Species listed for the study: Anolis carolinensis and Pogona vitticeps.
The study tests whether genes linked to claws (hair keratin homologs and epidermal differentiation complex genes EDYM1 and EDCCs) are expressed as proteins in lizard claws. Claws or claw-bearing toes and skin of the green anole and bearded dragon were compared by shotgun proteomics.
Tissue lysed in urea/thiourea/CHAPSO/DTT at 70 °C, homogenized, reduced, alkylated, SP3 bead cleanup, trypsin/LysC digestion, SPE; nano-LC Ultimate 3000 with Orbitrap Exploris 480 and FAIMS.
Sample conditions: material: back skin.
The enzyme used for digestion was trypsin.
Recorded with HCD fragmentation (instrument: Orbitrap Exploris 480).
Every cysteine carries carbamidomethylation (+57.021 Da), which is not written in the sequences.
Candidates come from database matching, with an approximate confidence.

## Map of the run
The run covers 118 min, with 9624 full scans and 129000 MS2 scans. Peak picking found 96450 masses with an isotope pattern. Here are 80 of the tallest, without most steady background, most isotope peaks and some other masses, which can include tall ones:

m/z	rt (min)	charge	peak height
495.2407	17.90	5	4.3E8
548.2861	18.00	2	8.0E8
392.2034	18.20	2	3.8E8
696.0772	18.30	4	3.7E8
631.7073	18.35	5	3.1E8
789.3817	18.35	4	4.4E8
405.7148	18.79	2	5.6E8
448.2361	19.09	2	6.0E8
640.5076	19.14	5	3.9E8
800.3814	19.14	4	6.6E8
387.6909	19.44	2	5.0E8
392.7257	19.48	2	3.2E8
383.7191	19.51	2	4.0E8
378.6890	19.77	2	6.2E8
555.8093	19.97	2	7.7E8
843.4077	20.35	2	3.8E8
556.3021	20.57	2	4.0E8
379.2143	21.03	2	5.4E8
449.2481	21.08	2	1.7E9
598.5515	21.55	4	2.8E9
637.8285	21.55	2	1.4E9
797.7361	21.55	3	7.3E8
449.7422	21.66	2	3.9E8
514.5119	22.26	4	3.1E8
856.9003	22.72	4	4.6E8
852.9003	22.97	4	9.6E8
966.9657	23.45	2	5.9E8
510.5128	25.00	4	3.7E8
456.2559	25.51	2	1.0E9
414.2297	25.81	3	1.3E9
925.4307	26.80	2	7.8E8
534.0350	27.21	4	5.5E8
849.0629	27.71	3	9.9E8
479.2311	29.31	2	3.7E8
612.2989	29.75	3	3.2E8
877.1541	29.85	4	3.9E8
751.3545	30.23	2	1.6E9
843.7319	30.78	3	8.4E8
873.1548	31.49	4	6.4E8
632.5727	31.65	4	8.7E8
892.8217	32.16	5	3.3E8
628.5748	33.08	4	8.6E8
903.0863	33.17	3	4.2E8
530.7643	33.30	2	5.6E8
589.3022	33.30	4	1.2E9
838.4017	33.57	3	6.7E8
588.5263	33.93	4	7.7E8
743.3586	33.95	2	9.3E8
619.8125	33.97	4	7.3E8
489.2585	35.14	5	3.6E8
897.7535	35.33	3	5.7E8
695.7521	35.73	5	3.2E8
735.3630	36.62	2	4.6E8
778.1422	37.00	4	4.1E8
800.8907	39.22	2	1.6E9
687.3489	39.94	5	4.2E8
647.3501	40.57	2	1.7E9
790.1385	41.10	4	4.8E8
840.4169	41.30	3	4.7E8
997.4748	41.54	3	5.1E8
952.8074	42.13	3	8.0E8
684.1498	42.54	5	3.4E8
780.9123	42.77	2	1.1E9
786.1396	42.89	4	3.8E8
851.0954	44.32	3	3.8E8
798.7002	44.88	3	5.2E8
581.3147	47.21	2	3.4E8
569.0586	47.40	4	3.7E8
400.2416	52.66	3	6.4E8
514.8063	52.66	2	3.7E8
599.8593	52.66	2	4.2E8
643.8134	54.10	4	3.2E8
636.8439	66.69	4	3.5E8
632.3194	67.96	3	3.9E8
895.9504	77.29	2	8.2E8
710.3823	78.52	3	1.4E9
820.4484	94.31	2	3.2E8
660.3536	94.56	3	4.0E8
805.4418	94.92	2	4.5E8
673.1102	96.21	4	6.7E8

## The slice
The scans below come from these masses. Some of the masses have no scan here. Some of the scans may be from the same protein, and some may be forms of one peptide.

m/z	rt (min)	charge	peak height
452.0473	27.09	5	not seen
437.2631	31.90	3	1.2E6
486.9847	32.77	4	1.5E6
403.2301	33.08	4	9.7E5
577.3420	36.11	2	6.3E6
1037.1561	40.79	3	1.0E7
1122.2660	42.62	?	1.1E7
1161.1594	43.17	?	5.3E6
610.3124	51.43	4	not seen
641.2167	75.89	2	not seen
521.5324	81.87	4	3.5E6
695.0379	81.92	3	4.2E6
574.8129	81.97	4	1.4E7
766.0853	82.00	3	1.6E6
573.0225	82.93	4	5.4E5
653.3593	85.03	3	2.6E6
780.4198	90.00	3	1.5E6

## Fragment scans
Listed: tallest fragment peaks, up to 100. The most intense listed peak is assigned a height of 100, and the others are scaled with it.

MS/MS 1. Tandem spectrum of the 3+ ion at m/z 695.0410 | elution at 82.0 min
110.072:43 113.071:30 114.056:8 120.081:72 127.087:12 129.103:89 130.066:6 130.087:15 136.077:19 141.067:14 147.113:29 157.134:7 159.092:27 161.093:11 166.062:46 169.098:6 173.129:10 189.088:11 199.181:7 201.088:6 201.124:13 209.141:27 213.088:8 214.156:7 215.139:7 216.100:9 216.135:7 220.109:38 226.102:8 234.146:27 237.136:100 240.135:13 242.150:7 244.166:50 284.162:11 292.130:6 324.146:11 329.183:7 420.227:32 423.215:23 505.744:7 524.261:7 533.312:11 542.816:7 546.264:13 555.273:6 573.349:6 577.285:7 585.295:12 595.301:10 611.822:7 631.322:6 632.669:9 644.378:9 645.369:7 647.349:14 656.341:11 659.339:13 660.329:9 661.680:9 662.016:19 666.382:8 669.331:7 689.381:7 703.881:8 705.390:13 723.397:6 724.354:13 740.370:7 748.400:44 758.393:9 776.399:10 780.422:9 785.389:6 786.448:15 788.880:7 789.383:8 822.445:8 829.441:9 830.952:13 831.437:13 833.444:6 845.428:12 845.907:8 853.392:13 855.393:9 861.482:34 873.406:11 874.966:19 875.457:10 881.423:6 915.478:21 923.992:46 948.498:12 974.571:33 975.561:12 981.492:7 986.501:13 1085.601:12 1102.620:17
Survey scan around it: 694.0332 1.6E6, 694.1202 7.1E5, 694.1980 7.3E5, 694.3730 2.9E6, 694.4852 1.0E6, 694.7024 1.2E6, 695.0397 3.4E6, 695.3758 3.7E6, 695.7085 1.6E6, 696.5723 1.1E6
Suggested sequence: VHWTAEEKQLITNIWSK (prob. 99%)
Protein: Hemoglobin subunit beta-2-like (LOC140701279, A0ABM5FVK9) (or a close relative)
Explained peaks: b2 (237.136), y1-H2O (129.103), y15²⁺ (923.992), y6 (748.400), H immonium (110.072), y7 (861.482), y8 (974.571), y3 (420.227), y1 (147.113), y2 (234.146), W immonium (159.092), a2 (209.141), b3 (423.215), y15-NH3²⁺ (915.478), y16³⁺ (662.016), y9 (1102.620), y1-NH3 (130.087), y5 (647.349), b7 (853.392), b9-H2O²⁺ (546.264), b6 (724.354), y14²⁺ (830.952), y9-NH3 (1085.601), y4 (533.312), int. HW (324.146), b5 (595.301), y13²⁺ (780.422), int. TN (216.100), y14-NH3²⁺ (822.445), b8 (981.492), int. IT (215.139), b5-H2O (577.285), b10²⁺ (611.822), int. QL (242.150), int. ITN (329.183), int. QL-CO (214.156), b4 (524.261), y9-H2O²⁺ (542.816), y2-H2O (216.135), b9²⁺ (555.273), int. AE (201.088)

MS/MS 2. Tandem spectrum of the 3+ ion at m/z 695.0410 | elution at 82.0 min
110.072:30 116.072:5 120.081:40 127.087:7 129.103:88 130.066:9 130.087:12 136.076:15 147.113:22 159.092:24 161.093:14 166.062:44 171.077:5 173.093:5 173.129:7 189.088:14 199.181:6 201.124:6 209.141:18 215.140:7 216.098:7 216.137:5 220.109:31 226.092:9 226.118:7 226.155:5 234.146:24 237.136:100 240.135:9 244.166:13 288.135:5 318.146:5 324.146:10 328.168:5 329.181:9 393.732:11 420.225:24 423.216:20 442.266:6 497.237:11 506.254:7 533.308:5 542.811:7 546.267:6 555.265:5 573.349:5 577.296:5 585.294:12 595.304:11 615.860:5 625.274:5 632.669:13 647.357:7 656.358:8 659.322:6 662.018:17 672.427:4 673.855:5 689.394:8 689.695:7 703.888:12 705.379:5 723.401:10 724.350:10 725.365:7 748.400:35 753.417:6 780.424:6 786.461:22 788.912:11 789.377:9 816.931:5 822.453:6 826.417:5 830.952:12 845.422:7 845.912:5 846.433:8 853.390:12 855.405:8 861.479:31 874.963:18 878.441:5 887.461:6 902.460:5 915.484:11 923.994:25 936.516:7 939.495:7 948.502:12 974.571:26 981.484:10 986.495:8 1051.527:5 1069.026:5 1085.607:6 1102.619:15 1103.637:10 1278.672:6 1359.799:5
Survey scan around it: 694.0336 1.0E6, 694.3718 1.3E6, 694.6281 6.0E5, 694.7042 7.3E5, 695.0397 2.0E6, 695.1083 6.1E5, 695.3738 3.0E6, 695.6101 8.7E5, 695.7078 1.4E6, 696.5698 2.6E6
The same precursor as scan 1 and at about the same time. Recurring here: scan 1's y6, y7, y8, y9, y13²⁺, y14²⁺, y15²⁺ and y16³⁺.
Suggested sequence: VHWTAEEKQLITNIWSK (prob. 99%)
Protein: Hemoglobin subunit beta-2-like (LOC140701279, A0ABM5FVK9) (or a close relative)
Explained peaks: b2 (237.136), y1-H2O (129.103), y6 (748.400), y7 (861.479), H immonium (110.072), y8 (974.571), y15²⁺ (923.994), y3 (420.225), y2 (234.146), W immonium (159.092), y1 (147.113), b3 (423.216), a2 (209.141), y16³⁺ (662.018), y9 (1102.619), y1-NH3 (130.087), b7 (853.390), y14²⁺ (830.952), b5 (595.304), y15-NH3²⁺ (915.484), int. HW (324.146), b8 (981.484), b6 (724.350), int. ITN (329.181), y9-H2O²⁺ (542.811), int. TN (216.098), y5 (647.357), int. IT (215.140), b4-H2O (506.254), y13²⁺ (780.424), y9-NH3 (1085.607), b9-H2O²⁺ (546.267), int. LITN (442.266), int. TA (173.093), b9²⁺ (555.265), y4 (533.308), y10²⁺ (615.860), y2-H2O (216.137), b5-H2O (577.296), int. WT (288.135)

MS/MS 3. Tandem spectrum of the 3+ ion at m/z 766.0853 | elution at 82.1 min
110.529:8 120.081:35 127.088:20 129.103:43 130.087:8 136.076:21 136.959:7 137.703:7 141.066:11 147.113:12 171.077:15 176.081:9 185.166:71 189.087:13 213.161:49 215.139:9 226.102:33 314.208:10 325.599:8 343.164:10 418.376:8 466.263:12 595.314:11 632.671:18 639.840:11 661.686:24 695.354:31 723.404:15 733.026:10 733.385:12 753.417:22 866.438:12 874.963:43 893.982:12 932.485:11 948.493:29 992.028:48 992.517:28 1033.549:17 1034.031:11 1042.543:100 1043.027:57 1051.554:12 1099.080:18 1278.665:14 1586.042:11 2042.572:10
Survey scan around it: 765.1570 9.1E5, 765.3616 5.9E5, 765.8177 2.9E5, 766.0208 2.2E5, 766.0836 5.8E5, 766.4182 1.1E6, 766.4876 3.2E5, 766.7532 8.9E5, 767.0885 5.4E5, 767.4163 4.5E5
Suggested sequence: VLTSFGDAVKNLDNVKETFAK (prob. 99%)
Protein: Hemoglobin subunit beta-2-like (LOC140701279, A0ABM5FVK9) (or a close relative)
Explained peaks: y19²⁺ (1042.543), a2 (185.166), b2 (213.161), y18²⁺ (992.028), y1-H2O (129.103), y16²⁺ (874.963), F immonium (120.081), y17²⁺ (948.493), y13²⁺ (753.417), y20²⁺ (1099.080), y9-H2O (1033.549), int. TS-H2O (171.077), y6 (723.404), y11 (1278.665), int. TS (189.087), y16-NH3²⁺ (866.438), y1 (147.113), y4 (466.263), y9 (1051.554), y5 (595.314), y11²⁺ (639.840), y19-NH3²⁺ (1034.031), b3 (314.208), int. NLD (343.164), int. LT (215.139), y1-NH3 (130.087)

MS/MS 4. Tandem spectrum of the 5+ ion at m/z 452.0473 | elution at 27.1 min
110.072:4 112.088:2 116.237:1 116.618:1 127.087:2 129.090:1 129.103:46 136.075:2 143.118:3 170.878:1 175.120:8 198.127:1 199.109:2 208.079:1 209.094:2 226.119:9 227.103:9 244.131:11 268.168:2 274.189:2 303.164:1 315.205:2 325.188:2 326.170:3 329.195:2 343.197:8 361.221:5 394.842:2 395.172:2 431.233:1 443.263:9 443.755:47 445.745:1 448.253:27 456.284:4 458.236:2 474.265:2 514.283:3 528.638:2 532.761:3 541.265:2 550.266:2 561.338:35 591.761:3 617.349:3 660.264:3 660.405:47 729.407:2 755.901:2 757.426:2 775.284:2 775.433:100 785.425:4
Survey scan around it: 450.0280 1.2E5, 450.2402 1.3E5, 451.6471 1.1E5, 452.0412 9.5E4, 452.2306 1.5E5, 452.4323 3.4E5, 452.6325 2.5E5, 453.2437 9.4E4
Suggested sequence: no peptide assigned
A peptide near this m/z would explain some peaks: KDVLSSVR, charge 2, m/z 452.27; its peaks: y1 (175.120), b2 (244.131), y2 (274.189), b3 (343.197), y3 (361.221), y4 (448.253), b4 (456.284), y5 (561.338), y6 (660.405), y7 (775.433)

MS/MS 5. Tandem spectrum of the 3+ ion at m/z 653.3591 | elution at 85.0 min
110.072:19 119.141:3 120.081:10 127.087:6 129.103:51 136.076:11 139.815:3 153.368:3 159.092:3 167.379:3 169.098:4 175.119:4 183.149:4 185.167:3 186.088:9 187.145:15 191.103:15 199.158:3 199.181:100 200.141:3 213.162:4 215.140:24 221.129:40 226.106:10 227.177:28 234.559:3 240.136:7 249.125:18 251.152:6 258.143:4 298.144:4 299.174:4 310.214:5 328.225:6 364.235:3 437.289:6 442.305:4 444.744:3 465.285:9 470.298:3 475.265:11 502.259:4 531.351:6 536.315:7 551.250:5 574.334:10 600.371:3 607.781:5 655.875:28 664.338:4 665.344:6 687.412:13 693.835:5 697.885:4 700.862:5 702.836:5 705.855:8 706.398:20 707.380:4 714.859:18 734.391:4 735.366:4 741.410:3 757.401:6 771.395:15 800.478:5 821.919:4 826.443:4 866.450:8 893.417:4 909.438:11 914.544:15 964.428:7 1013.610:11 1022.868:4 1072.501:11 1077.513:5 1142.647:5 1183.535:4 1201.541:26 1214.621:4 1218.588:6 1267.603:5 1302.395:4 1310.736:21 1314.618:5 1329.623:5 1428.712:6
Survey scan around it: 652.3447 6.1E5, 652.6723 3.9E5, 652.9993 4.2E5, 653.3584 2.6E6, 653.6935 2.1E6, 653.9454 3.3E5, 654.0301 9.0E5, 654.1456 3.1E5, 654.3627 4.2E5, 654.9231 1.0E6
Suggested sequence: TFANITPAEVNILVGKDR (prob. 90%)
Protein: Profilin (PFN1, A0A6J0U4B4)
Explained peaks: a2 (221.129), y12²⁺ (655.875), y12 (1310.736), y13²⁺ (706.398), b2 (249.125), y8 (914.544), y6 (687.412), y9 (1013.610), y4 (475.265), y5 (574.334), F immonium (120.081), y10 (1142.647), y13-NH3²⁺ (697.885), y1 (175.119), int. ANI (299.174), b16-NH3²⁺ (826.443)

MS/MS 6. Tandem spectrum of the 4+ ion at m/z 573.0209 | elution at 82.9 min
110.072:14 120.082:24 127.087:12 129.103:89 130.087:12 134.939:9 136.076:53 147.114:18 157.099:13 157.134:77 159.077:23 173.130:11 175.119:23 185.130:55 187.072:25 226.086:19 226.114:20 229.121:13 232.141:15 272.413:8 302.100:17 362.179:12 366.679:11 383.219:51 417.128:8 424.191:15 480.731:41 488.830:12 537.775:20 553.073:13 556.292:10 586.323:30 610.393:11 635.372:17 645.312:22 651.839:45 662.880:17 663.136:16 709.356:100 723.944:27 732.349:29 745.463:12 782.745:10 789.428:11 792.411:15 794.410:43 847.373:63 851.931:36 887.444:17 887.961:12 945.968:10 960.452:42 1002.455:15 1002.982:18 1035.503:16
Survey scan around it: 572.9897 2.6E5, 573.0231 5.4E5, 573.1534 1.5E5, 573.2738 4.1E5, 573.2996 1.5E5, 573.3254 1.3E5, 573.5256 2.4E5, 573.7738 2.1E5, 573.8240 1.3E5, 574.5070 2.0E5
Suggested sequence: VGEDDADGIDMAYRVLADHAR (prob. 99%)
Protein: Alanine--tRNA ligase (AARS1, A0A6J0V5X3)
Explained peaks: y12²⁺ (709.356), a2 (129.103), Y immonium (136.076), y3 (383.219), y11²⁺ (651.839), y14²⁺ (794.410), y15²⁺ (851.931), y10²⁺ (586.323), y1 (175.119), y16²⁺ (887.444), int. GED (302.100), y18²⁺ (1002.455), H immonium (110.072), b2 (157.099), int. GEDD (417.128)

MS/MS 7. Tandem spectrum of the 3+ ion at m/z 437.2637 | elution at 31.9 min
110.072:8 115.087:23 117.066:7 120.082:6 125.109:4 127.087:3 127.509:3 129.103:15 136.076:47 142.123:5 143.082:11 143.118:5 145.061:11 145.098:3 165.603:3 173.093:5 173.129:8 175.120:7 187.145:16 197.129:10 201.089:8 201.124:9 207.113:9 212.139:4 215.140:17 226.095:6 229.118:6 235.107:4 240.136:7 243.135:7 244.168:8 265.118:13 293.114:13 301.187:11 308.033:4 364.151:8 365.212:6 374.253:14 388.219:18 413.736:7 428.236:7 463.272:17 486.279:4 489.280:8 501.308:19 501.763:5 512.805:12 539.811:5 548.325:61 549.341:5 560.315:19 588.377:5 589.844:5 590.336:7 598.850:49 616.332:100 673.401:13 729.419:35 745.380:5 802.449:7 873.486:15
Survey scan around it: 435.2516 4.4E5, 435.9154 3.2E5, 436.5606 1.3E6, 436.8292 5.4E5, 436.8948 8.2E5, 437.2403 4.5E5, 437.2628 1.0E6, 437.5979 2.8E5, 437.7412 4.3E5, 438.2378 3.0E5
Suggested sequence: LTAVVSHALSRR (prob. 95%)
Protein: Hemoglobin subunit beta-2-like (LOC140701279, A0ABM5FVK9) (or a close relative)
Explained peaks: y10²⁺ (548.325), y11²⁺ (598.850), b2 (215.140), y8²⁺ (463.272), a2 (187.145), y9²⁺ (512.805), b2-H2O (197.129), H immonium (110.072), y11-NH3²⁺ (590.336), y7²⁺ (413.736), y1 (175.120), y10-NH3²⁺ (539.811), y11-H2O²⁺ (589.844)
Probable co-eluting peptide: AAYEAELADARK, charge 3, m/z 436.56; its peaks: b2 (143.082), y3 (374.253), y4 (489.280), y5 (560.315), y6 (673.401), y7 (802.449), y8 (873.486)

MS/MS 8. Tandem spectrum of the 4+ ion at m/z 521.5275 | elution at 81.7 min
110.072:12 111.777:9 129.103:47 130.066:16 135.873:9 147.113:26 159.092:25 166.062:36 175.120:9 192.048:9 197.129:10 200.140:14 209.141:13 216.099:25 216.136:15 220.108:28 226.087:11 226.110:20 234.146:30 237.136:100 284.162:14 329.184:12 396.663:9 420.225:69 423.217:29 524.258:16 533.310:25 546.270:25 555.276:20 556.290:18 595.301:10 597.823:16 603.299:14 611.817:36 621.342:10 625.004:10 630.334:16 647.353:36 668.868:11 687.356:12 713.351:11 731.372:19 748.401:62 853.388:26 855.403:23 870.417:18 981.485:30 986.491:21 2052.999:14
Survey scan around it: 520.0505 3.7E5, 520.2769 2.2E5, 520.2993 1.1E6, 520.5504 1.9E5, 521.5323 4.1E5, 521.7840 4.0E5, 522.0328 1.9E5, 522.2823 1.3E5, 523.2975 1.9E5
Same neutral mass as scan 1, at another charge and at about the same time. Recurring here: that scan's b9²⁺, b10²⁺, y1, y2, y3, y4, y5 and y6.
Suggested sequence: VHWTAEEKQLITNIWSK (prob. 90%)
Protein: Hemoglobin subunit beta-2-like (LOC140701279, A0ABM5FVK9) (or a close relative)
Explained peaks: b2 (237.136), y3 (420.225), y6 (748.401), y1-H2O (129.103), b10²⁺ (611.817), y5 (647.353), y2 (234.146), b8 (981.485), b3 (423.217), b7 (853.388), y1 (147.113), b9-H2O²⁺ (546.270), y4 (533.310), W immonium (159.092), int. TN (216.099), b9²⁺ (555.276), y6-NH3 (731.372), b4 (524.258), y2-H2O (216.136), b10-NH3²⁺ (603.299), a2 (209.141), int. ITN (329.184), H immonium (110.072), b5 (595.301)

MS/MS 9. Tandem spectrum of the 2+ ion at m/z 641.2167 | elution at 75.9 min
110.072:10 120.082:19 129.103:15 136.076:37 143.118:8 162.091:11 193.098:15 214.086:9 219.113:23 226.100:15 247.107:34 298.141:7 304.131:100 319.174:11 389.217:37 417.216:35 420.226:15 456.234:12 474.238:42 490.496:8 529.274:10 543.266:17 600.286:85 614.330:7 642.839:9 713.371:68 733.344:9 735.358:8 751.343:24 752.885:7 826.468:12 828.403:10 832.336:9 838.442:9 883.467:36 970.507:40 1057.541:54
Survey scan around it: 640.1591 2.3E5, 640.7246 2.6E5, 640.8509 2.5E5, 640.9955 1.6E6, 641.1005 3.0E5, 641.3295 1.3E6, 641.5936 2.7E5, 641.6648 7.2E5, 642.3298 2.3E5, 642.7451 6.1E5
Suggested sequence: unidentified

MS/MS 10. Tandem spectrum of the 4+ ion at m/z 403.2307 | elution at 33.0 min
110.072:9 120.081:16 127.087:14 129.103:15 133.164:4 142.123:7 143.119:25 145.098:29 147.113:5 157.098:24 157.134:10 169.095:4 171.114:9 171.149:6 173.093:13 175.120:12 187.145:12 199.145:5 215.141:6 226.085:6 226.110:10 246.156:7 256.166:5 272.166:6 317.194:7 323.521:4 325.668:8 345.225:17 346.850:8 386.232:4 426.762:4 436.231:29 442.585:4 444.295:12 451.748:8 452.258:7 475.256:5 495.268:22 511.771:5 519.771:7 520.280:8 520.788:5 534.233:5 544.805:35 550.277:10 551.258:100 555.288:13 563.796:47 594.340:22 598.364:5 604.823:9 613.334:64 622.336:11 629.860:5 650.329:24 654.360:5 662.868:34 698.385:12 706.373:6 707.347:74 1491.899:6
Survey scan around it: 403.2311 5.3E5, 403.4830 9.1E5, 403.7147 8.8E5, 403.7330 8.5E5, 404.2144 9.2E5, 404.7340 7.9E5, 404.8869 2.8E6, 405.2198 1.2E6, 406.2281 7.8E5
Relative to scan 7, the neutral mass is about 300.12 Da heavier. Recurring here: scan 7's b2. Moved by the same mass, divided by the ion's charge: that scan's y7²⁺ to 563.796 (y9²⁺ here), y8²⁺ to 613.334 (y10²⁺ here), y9²⁺ to 662.868 (y11²⁺ here), y10²⁺ to 698.385 (y12²⁺ here).
Suggested sequence: LTAVVSHALSRRYH (prob. 90%)
Protein: Hemoglobin subunit beta-2-like (LOC140701279, A0ABM5FVK9) (or a close relative)
Explained peaks: y10²⁺ (613.334), y9²⁺ (563.796), y11²⁺ (662.868), y9-NH3²⁺ (555.288), y12²⁺ (698.385), a2 (187.145), H immonium (110.072), y10-NH3²⁺ (604.823), y8²⁺ (520.280), y7²⁺ (451.748), b2 (215.141), y11-NH3²⁺ (654.360), y8-NH3²⁺ (511.771)

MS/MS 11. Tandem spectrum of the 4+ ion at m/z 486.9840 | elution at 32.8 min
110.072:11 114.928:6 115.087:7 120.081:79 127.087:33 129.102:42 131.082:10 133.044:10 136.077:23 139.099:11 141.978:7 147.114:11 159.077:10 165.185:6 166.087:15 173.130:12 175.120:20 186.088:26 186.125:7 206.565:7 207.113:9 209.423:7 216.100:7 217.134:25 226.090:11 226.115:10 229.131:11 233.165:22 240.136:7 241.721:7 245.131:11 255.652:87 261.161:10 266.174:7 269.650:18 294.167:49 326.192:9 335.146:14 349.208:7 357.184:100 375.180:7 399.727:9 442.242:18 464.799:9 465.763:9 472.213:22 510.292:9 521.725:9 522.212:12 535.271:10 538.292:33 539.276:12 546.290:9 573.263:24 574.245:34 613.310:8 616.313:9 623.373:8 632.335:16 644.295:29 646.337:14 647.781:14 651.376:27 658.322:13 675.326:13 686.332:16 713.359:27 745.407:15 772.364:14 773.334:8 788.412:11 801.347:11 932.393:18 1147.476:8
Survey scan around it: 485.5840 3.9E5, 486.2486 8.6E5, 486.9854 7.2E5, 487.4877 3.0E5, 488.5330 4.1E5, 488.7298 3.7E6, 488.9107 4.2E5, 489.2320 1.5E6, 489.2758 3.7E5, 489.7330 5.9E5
Suggested sequence: RHPFLFSQCQATHCR (prob. 99%)
Protein: Leukotriene A(4) hydrolase (LTA4H, A0A6J0VG73)
Explained peaks: F immonium (120.081), b2 (294.167), y9²⁺ (574.245), b4 (538.292), y5 (644.295), b5 (651.376), y4 (573.263), y3 (472.213), y1 (175.120), b4²⁺ (269.650), y7 (932.393), y10²⁺ (647.781), y2 (335.146), y6 (772.364), y8-NH3²⁺ (522.212), H immonium (110.072), C(cam) immonium (133.044), b3³⁺ (131.082), b6²⁺ (399.727), b5²⁺ (326.192), y8-H2O²⁺ (521.725), y9 (1147.476), a2 (266.174)

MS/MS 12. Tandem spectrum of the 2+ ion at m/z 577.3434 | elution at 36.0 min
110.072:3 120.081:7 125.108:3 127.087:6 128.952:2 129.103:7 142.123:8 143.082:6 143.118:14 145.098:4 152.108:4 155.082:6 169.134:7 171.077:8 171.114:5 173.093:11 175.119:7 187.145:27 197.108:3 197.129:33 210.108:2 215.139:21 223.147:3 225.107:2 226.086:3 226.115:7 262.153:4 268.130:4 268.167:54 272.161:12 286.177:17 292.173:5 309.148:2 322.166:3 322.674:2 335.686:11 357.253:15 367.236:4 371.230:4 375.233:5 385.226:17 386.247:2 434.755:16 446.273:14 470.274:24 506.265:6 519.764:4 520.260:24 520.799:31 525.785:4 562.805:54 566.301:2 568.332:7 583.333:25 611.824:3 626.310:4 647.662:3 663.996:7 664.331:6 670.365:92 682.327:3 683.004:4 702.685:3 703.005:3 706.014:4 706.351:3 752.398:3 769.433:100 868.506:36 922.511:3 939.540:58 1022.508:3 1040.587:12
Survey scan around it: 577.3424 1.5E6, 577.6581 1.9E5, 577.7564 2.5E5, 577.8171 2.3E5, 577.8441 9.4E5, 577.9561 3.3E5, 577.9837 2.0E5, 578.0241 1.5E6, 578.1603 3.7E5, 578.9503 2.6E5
Compared with scan 7, this peptide measures about 156.10 Da lighter. Recurring here: that scan's b2 and y1. Moved by the same mass, divided by the ion's charge: scan 7's y7²⁺ to 335.686 (y6²⁺ here), y9²⁺ to 434.755 (y8²⁺ here), y10²⁺ to 470.274 (y9²⁺ here), y11²⁺ to 520.799 (y10²⁺ here).
Suggested sequence: LTAVVSHALSR (prob. 99%)
Protein: Hemoglobin subunit beta-2-like (LOC140701279, A0ABM5FVK9) (or a close relative)
Explained peaks: y7 (769.433), y6 (670.365), y9 (939.540), b3-H2O (268.167), y8 (868.506), b2-H2O (197.129), y10²⁺ (520.799), a2 (187.145), y5 (583.333), y9²⁺ (470.274), b2 (215.139), b3 (286.177), y8²⁺ (434.755), int. AV-CO (143.118), y4 (446.273), int. TAV (272.161), y10 (1040.587), int. TA (173.093), y6²⁺ (335.686), y1 (175.119), parent-H2O²⁺ (568.332), int. TA-H2O (155.082), int. AV (171.114), y5²⁺ (292.173), y3 (375.233), int. TAVV (371.230), b4-H2O (367.236), int. TA-CO (145.098), y2 (262.153), y9-NH3 (922.511), H immonium (110.072), y5-NH3 (566.301)

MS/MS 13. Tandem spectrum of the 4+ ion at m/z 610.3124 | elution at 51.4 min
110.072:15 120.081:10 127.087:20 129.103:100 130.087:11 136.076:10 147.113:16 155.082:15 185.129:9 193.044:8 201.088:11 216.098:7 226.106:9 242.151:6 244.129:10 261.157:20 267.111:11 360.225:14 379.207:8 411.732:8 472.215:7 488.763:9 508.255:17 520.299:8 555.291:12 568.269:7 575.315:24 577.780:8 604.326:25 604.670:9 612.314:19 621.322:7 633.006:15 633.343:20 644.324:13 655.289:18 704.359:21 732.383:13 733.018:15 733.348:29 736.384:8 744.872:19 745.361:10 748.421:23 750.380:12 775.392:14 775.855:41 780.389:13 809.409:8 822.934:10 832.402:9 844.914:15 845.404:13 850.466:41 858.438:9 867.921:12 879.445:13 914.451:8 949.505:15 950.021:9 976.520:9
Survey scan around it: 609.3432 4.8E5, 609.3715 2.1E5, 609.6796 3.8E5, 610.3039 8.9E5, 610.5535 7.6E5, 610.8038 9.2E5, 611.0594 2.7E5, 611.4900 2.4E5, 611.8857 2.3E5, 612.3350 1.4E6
Suggested sequence: IQHELEQ(+0.98)AEERADIAESQVNK (prob. 85%)
Protein: Myosin heavy chain 4 (LOC107982410, L7N035, Anolis carolinensis)
Explained peaks: y1-H2O (129.103), b13²⁺ (775.855), b6-NH3 (733.348), y5 (575.315), y6 (704.359), y2 (261.157), y13²⁺ (744.872), b4 (508.255), y1 (147.113), y19³⁺ (733.018), y15²⁺ (844.914), H immonium (110.072), y7 (775.392), y3 (360.225), y14²⁺ (780.389), y17³⁺ (644.324), b15²⁺ (867.921), b6 (750.380), y1-NH3 (130.087), y2-NH3 (244.129), b14²⁺ (832.402), b3 (379.207), int. ERAD (472.215), b2 (242.151)

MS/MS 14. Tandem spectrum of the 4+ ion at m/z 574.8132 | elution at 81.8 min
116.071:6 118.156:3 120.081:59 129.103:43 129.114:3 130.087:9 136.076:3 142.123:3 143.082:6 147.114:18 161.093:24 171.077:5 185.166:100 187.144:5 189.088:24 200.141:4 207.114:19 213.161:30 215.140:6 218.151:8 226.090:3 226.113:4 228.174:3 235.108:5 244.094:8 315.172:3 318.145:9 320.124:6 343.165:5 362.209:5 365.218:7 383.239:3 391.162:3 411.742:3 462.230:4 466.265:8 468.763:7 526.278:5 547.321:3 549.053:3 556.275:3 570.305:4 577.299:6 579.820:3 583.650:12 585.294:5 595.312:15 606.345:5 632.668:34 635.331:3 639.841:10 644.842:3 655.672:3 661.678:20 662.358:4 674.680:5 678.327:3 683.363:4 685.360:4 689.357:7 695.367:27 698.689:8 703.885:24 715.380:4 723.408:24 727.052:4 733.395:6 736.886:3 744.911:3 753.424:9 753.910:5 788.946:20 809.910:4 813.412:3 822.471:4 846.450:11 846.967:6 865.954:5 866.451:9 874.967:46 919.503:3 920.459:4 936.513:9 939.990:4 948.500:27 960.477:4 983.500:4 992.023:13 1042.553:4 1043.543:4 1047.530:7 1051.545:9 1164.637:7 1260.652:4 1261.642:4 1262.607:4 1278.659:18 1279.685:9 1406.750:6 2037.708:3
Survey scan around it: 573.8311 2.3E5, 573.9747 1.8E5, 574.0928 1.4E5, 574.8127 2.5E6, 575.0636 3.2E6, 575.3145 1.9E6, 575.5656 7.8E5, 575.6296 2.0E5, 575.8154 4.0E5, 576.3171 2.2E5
The same neutral mass as scan 3, in a different charge state and at about the same time. Shared peaks include scan 3's y9, y11, y11²⁺, y13²⁺, y16²⁺, y17²⁺, y18²⁺ and y19²⁺.
Suggested sequence: VLTSFGDAVKNLDNVKETFAK (prob. 99%)
Protein: Hemoglobin subunit beta-2-like (LOC140701279, A0ABM5FVK9) (or a close relative)
Explained peaks: a2 (185.166), F immonium (120.081), y16²⁺ (874.967), y1-H2O (129.103), y17³⁺ (632.668), b2 (213.161), y17²⁺ (948.500), y19³⁺ (695.367), y6 (723.408), y12²⁺ (703.885), int. TS (189.088), int. TS-CO (161.093), y14²⁺ (788.946), y18³⁺ (661.678), int. SF-CO (207.114), y11 (1278.659), y1 (147.114), y5 (595.312), y18²⁺ (992.023), y16³⁺ (583.650), y15²⁺ (846.450), y11²⁺ (639.841), y9 (1051.545), y1-NH3 (130.087), y16-NH3²⁺ (866.451), y8 (936.513), y13²⁺ (753.424), y4 (466.265), y2 (218.151), int. GDA (244.094), y8²⁺ (468.763), y10 (1164.637), y3 (365.218), y5-H2O (577.299), int. FGD (320.124), y12 (1406.750), int. LT (215.140), int. LT-CO (187.144), y16-H2O²⁺ (865.954), int. TS-H2O (171.077), int. SF (235.108), int. NLD (343.165), y9²⁺ (526.278), y6²⁺ (362.209), y19²⁺ (1042.553), y18-NH3²⁺ (983.500), y7 (822.471), parent-H2O⁴⁺ (570.305), y11-NH3 (1261.642), y11-H2O (1260.652), y2-H2O (200.141), y17-NH3²⁺ (939.990), y13-NH3²⁺ (744.911), y7²⁺ (411.742), y8-NH3 (919.503), int. FGDA (391.162)

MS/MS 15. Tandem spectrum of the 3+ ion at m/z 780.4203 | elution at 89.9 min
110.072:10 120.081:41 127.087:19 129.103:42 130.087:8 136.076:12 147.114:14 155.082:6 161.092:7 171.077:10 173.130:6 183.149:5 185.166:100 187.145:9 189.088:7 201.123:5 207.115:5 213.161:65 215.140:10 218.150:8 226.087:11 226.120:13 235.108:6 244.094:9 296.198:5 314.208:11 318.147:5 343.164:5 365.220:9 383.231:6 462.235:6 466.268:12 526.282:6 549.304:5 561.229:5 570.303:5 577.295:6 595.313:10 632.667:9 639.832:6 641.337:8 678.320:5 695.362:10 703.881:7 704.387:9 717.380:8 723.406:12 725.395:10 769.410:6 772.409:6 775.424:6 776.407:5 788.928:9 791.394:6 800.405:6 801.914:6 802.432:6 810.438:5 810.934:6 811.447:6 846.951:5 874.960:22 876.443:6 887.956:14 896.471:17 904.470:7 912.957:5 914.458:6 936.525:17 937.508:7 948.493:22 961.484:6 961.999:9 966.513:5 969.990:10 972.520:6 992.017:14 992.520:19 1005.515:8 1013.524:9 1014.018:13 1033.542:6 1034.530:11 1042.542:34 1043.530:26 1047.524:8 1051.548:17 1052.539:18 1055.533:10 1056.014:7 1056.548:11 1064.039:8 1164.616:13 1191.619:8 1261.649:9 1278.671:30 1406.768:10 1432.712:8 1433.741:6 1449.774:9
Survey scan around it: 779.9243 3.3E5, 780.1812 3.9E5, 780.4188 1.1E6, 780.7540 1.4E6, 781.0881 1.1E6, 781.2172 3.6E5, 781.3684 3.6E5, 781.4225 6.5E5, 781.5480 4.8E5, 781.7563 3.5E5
Compared with scan 3, the neutral mass is about 43.01 Da heavier. Shared peaks include that scan's b3, y1, y4, y5, y6, y9, y11 and y11²⁺. Moved by the same mass, divided by the ion's charge: scan 3's y16²⁺ to 896.471, y17²⁺ to 969.990, y18²⁺ to 1013.524, y19²⁺ to 1064.039.
Suggested sequence: VLTSFGDAVK(+43.01)NLDNVKETFAK (prob. 90%)
Protein: Hemoglobin subunit beta-2-like (LOC140701279, A0ABM5FVK9) (or a close relative)
Explained peaks: a2 (185.166), b2 (213.161), y1-H2O (129.103), F immonium (120.081), y11 (1278.671), b19-H2O²⁺ (1052.539), y9 (1051.548), y16²⁺ (896.471), y8 (936.525), y1 (147.114), y16-NH3²⁺ (887.956), y18²⁺ isotope (1014.018), y10 (1164.616), y6 (723.406), y4 (466.268), y9-NH3 (1034.530), b3 (314.208), y17²⁺ (969.990), y12²⁺ (725.395), int. LT (215.140), y19-NH3²⁺ (1055.533), int. TS-H2O (171.077), y5 (595.313), y12 (1449.774), int. LT-CO (187.145), y3 (365.220), int. GDA (244.094), y18²⁺ (1013.524), y11-NH3 (1261.649), y1-NH3 (130.087), y2 (218.150), y19²⁺ (1064.039), int. TS (189.088), int. TS-CO (161.092), int. SF (235.108), y5-H2O (577.295), y11²⁺ (639.832), b8 (791.394), y17-NH3²⁺ (961.484), y14²⁺ isotope (810.934), b15-NH3²⁺ (800.405), y9-H2O (1033.542), y9²⁺ (526.282), b4-H2O (383.231), y2-NH3 (201.123), b3-H2O (296.198), y14²⁺ (810.438), int. SF-CO (207.115), int. NLD (343.164)

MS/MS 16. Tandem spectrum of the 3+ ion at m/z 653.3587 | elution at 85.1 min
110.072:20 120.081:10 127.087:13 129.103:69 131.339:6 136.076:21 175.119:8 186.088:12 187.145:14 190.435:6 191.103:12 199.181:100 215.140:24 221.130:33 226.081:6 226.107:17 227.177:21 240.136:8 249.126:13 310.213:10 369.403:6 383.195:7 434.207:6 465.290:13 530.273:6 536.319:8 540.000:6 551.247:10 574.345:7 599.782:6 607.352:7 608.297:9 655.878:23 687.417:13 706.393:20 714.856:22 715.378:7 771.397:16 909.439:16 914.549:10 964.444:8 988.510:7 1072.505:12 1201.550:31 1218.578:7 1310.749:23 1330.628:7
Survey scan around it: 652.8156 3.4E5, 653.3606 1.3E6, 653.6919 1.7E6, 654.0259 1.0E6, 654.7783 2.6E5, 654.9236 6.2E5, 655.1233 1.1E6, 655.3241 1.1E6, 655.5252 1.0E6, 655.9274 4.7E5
The same precursor as scan 5 and at about the same time. Recurring here: scan 5's b2, y1, y6, y8, y12, y12²⁺ and y13²⁺.
Suggested sequence: TFANITPAEVNILVGKDR (prob. 90%)
Protein: Profilin (PFN1, A0A6J0U4B4)
Explained peaks: a2 (221.130), y12 (1310.749), y12²⁺ (655.878), y13²⁺ (706.393), b2 (249.126), y6 (687.417), y8 (914.549), F immonium (120.081), y1 (175.119), y11²⁺ (607.352), b4 (434.207)

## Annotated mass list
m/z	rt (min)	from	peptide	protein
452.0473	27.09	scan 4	unassigned	-
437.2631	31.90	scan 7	LTAVVSHALSRR	Hemoglobin subunit beta-2-like (A0ABM5FVK9) (or a close relative)
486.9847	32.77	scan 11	RHPFLFSQCQATHCR	LTA4H
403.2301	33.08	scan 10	LTAVVSHALSRRYH	Hemoglobin subunit beta-2-like (A0ABM5FVK9) (or a close relative)
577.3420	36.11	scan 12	LTAVVSHALSR	Hemoglobin subunit beta-2-like (A0ABM5FVK9) (or a close relative)
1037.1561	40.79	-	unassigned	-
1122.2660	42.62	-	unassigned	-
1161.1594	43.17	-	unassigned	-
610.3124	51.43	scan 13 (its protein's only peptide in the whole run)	IQHELEQ(+0.98)AEERADIAESQVNK	Myosin heavy chain 4 (L7N035) (rests on one peptide)
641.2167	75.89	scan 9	unassigned	-
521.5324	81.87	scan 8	VHWTAEEKQLITNIWSK	Hemoglobin subunit beta-2-like (A0ABM5FVK9) (or a close relative)
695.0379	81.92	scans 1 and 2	VHWTAEEKQLITNIWSK	Hemoglobin subunit beta-2-like (A0ABM5FVK9) (or a close relative)
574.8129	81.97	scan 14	VLTSFGDAVKNLDNVKETFAK	Hemoglobin subunit beta-2-like (A0ABM5FVK9) (or a close relative)
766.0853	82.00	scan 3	VLTSFGDAVKNLDNVKETFAK	Hemoglobin subunit beta-2-like (A0ABM5FVK9) (or a close relative)
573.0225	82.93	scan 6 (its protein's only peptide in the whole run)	VGEDDADGIDMAYRVLADHAR	AARS1 (rests on one peptide)
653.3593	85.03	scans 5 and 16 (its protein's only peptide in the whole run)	TFANITPAEVNILVGKDR	PFN1 (rests on one peptide)
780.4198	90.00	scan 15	VLTSFGDAVK(+43.01)NLDNVKETFAK	Hemoglobin subunit beta-2-like (A0ABM5FVK9) (or a close relative)

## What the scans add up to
- Scans 1, 2, 3, 7, 8, 10, 12, 14 and 15: 5 peptides of Hemoglobin subunit beta-2-like (LOC140701279, A0ABM5FVK9). These scans cover residues 2-18, 68-88 and 134-147 of its 147 residues.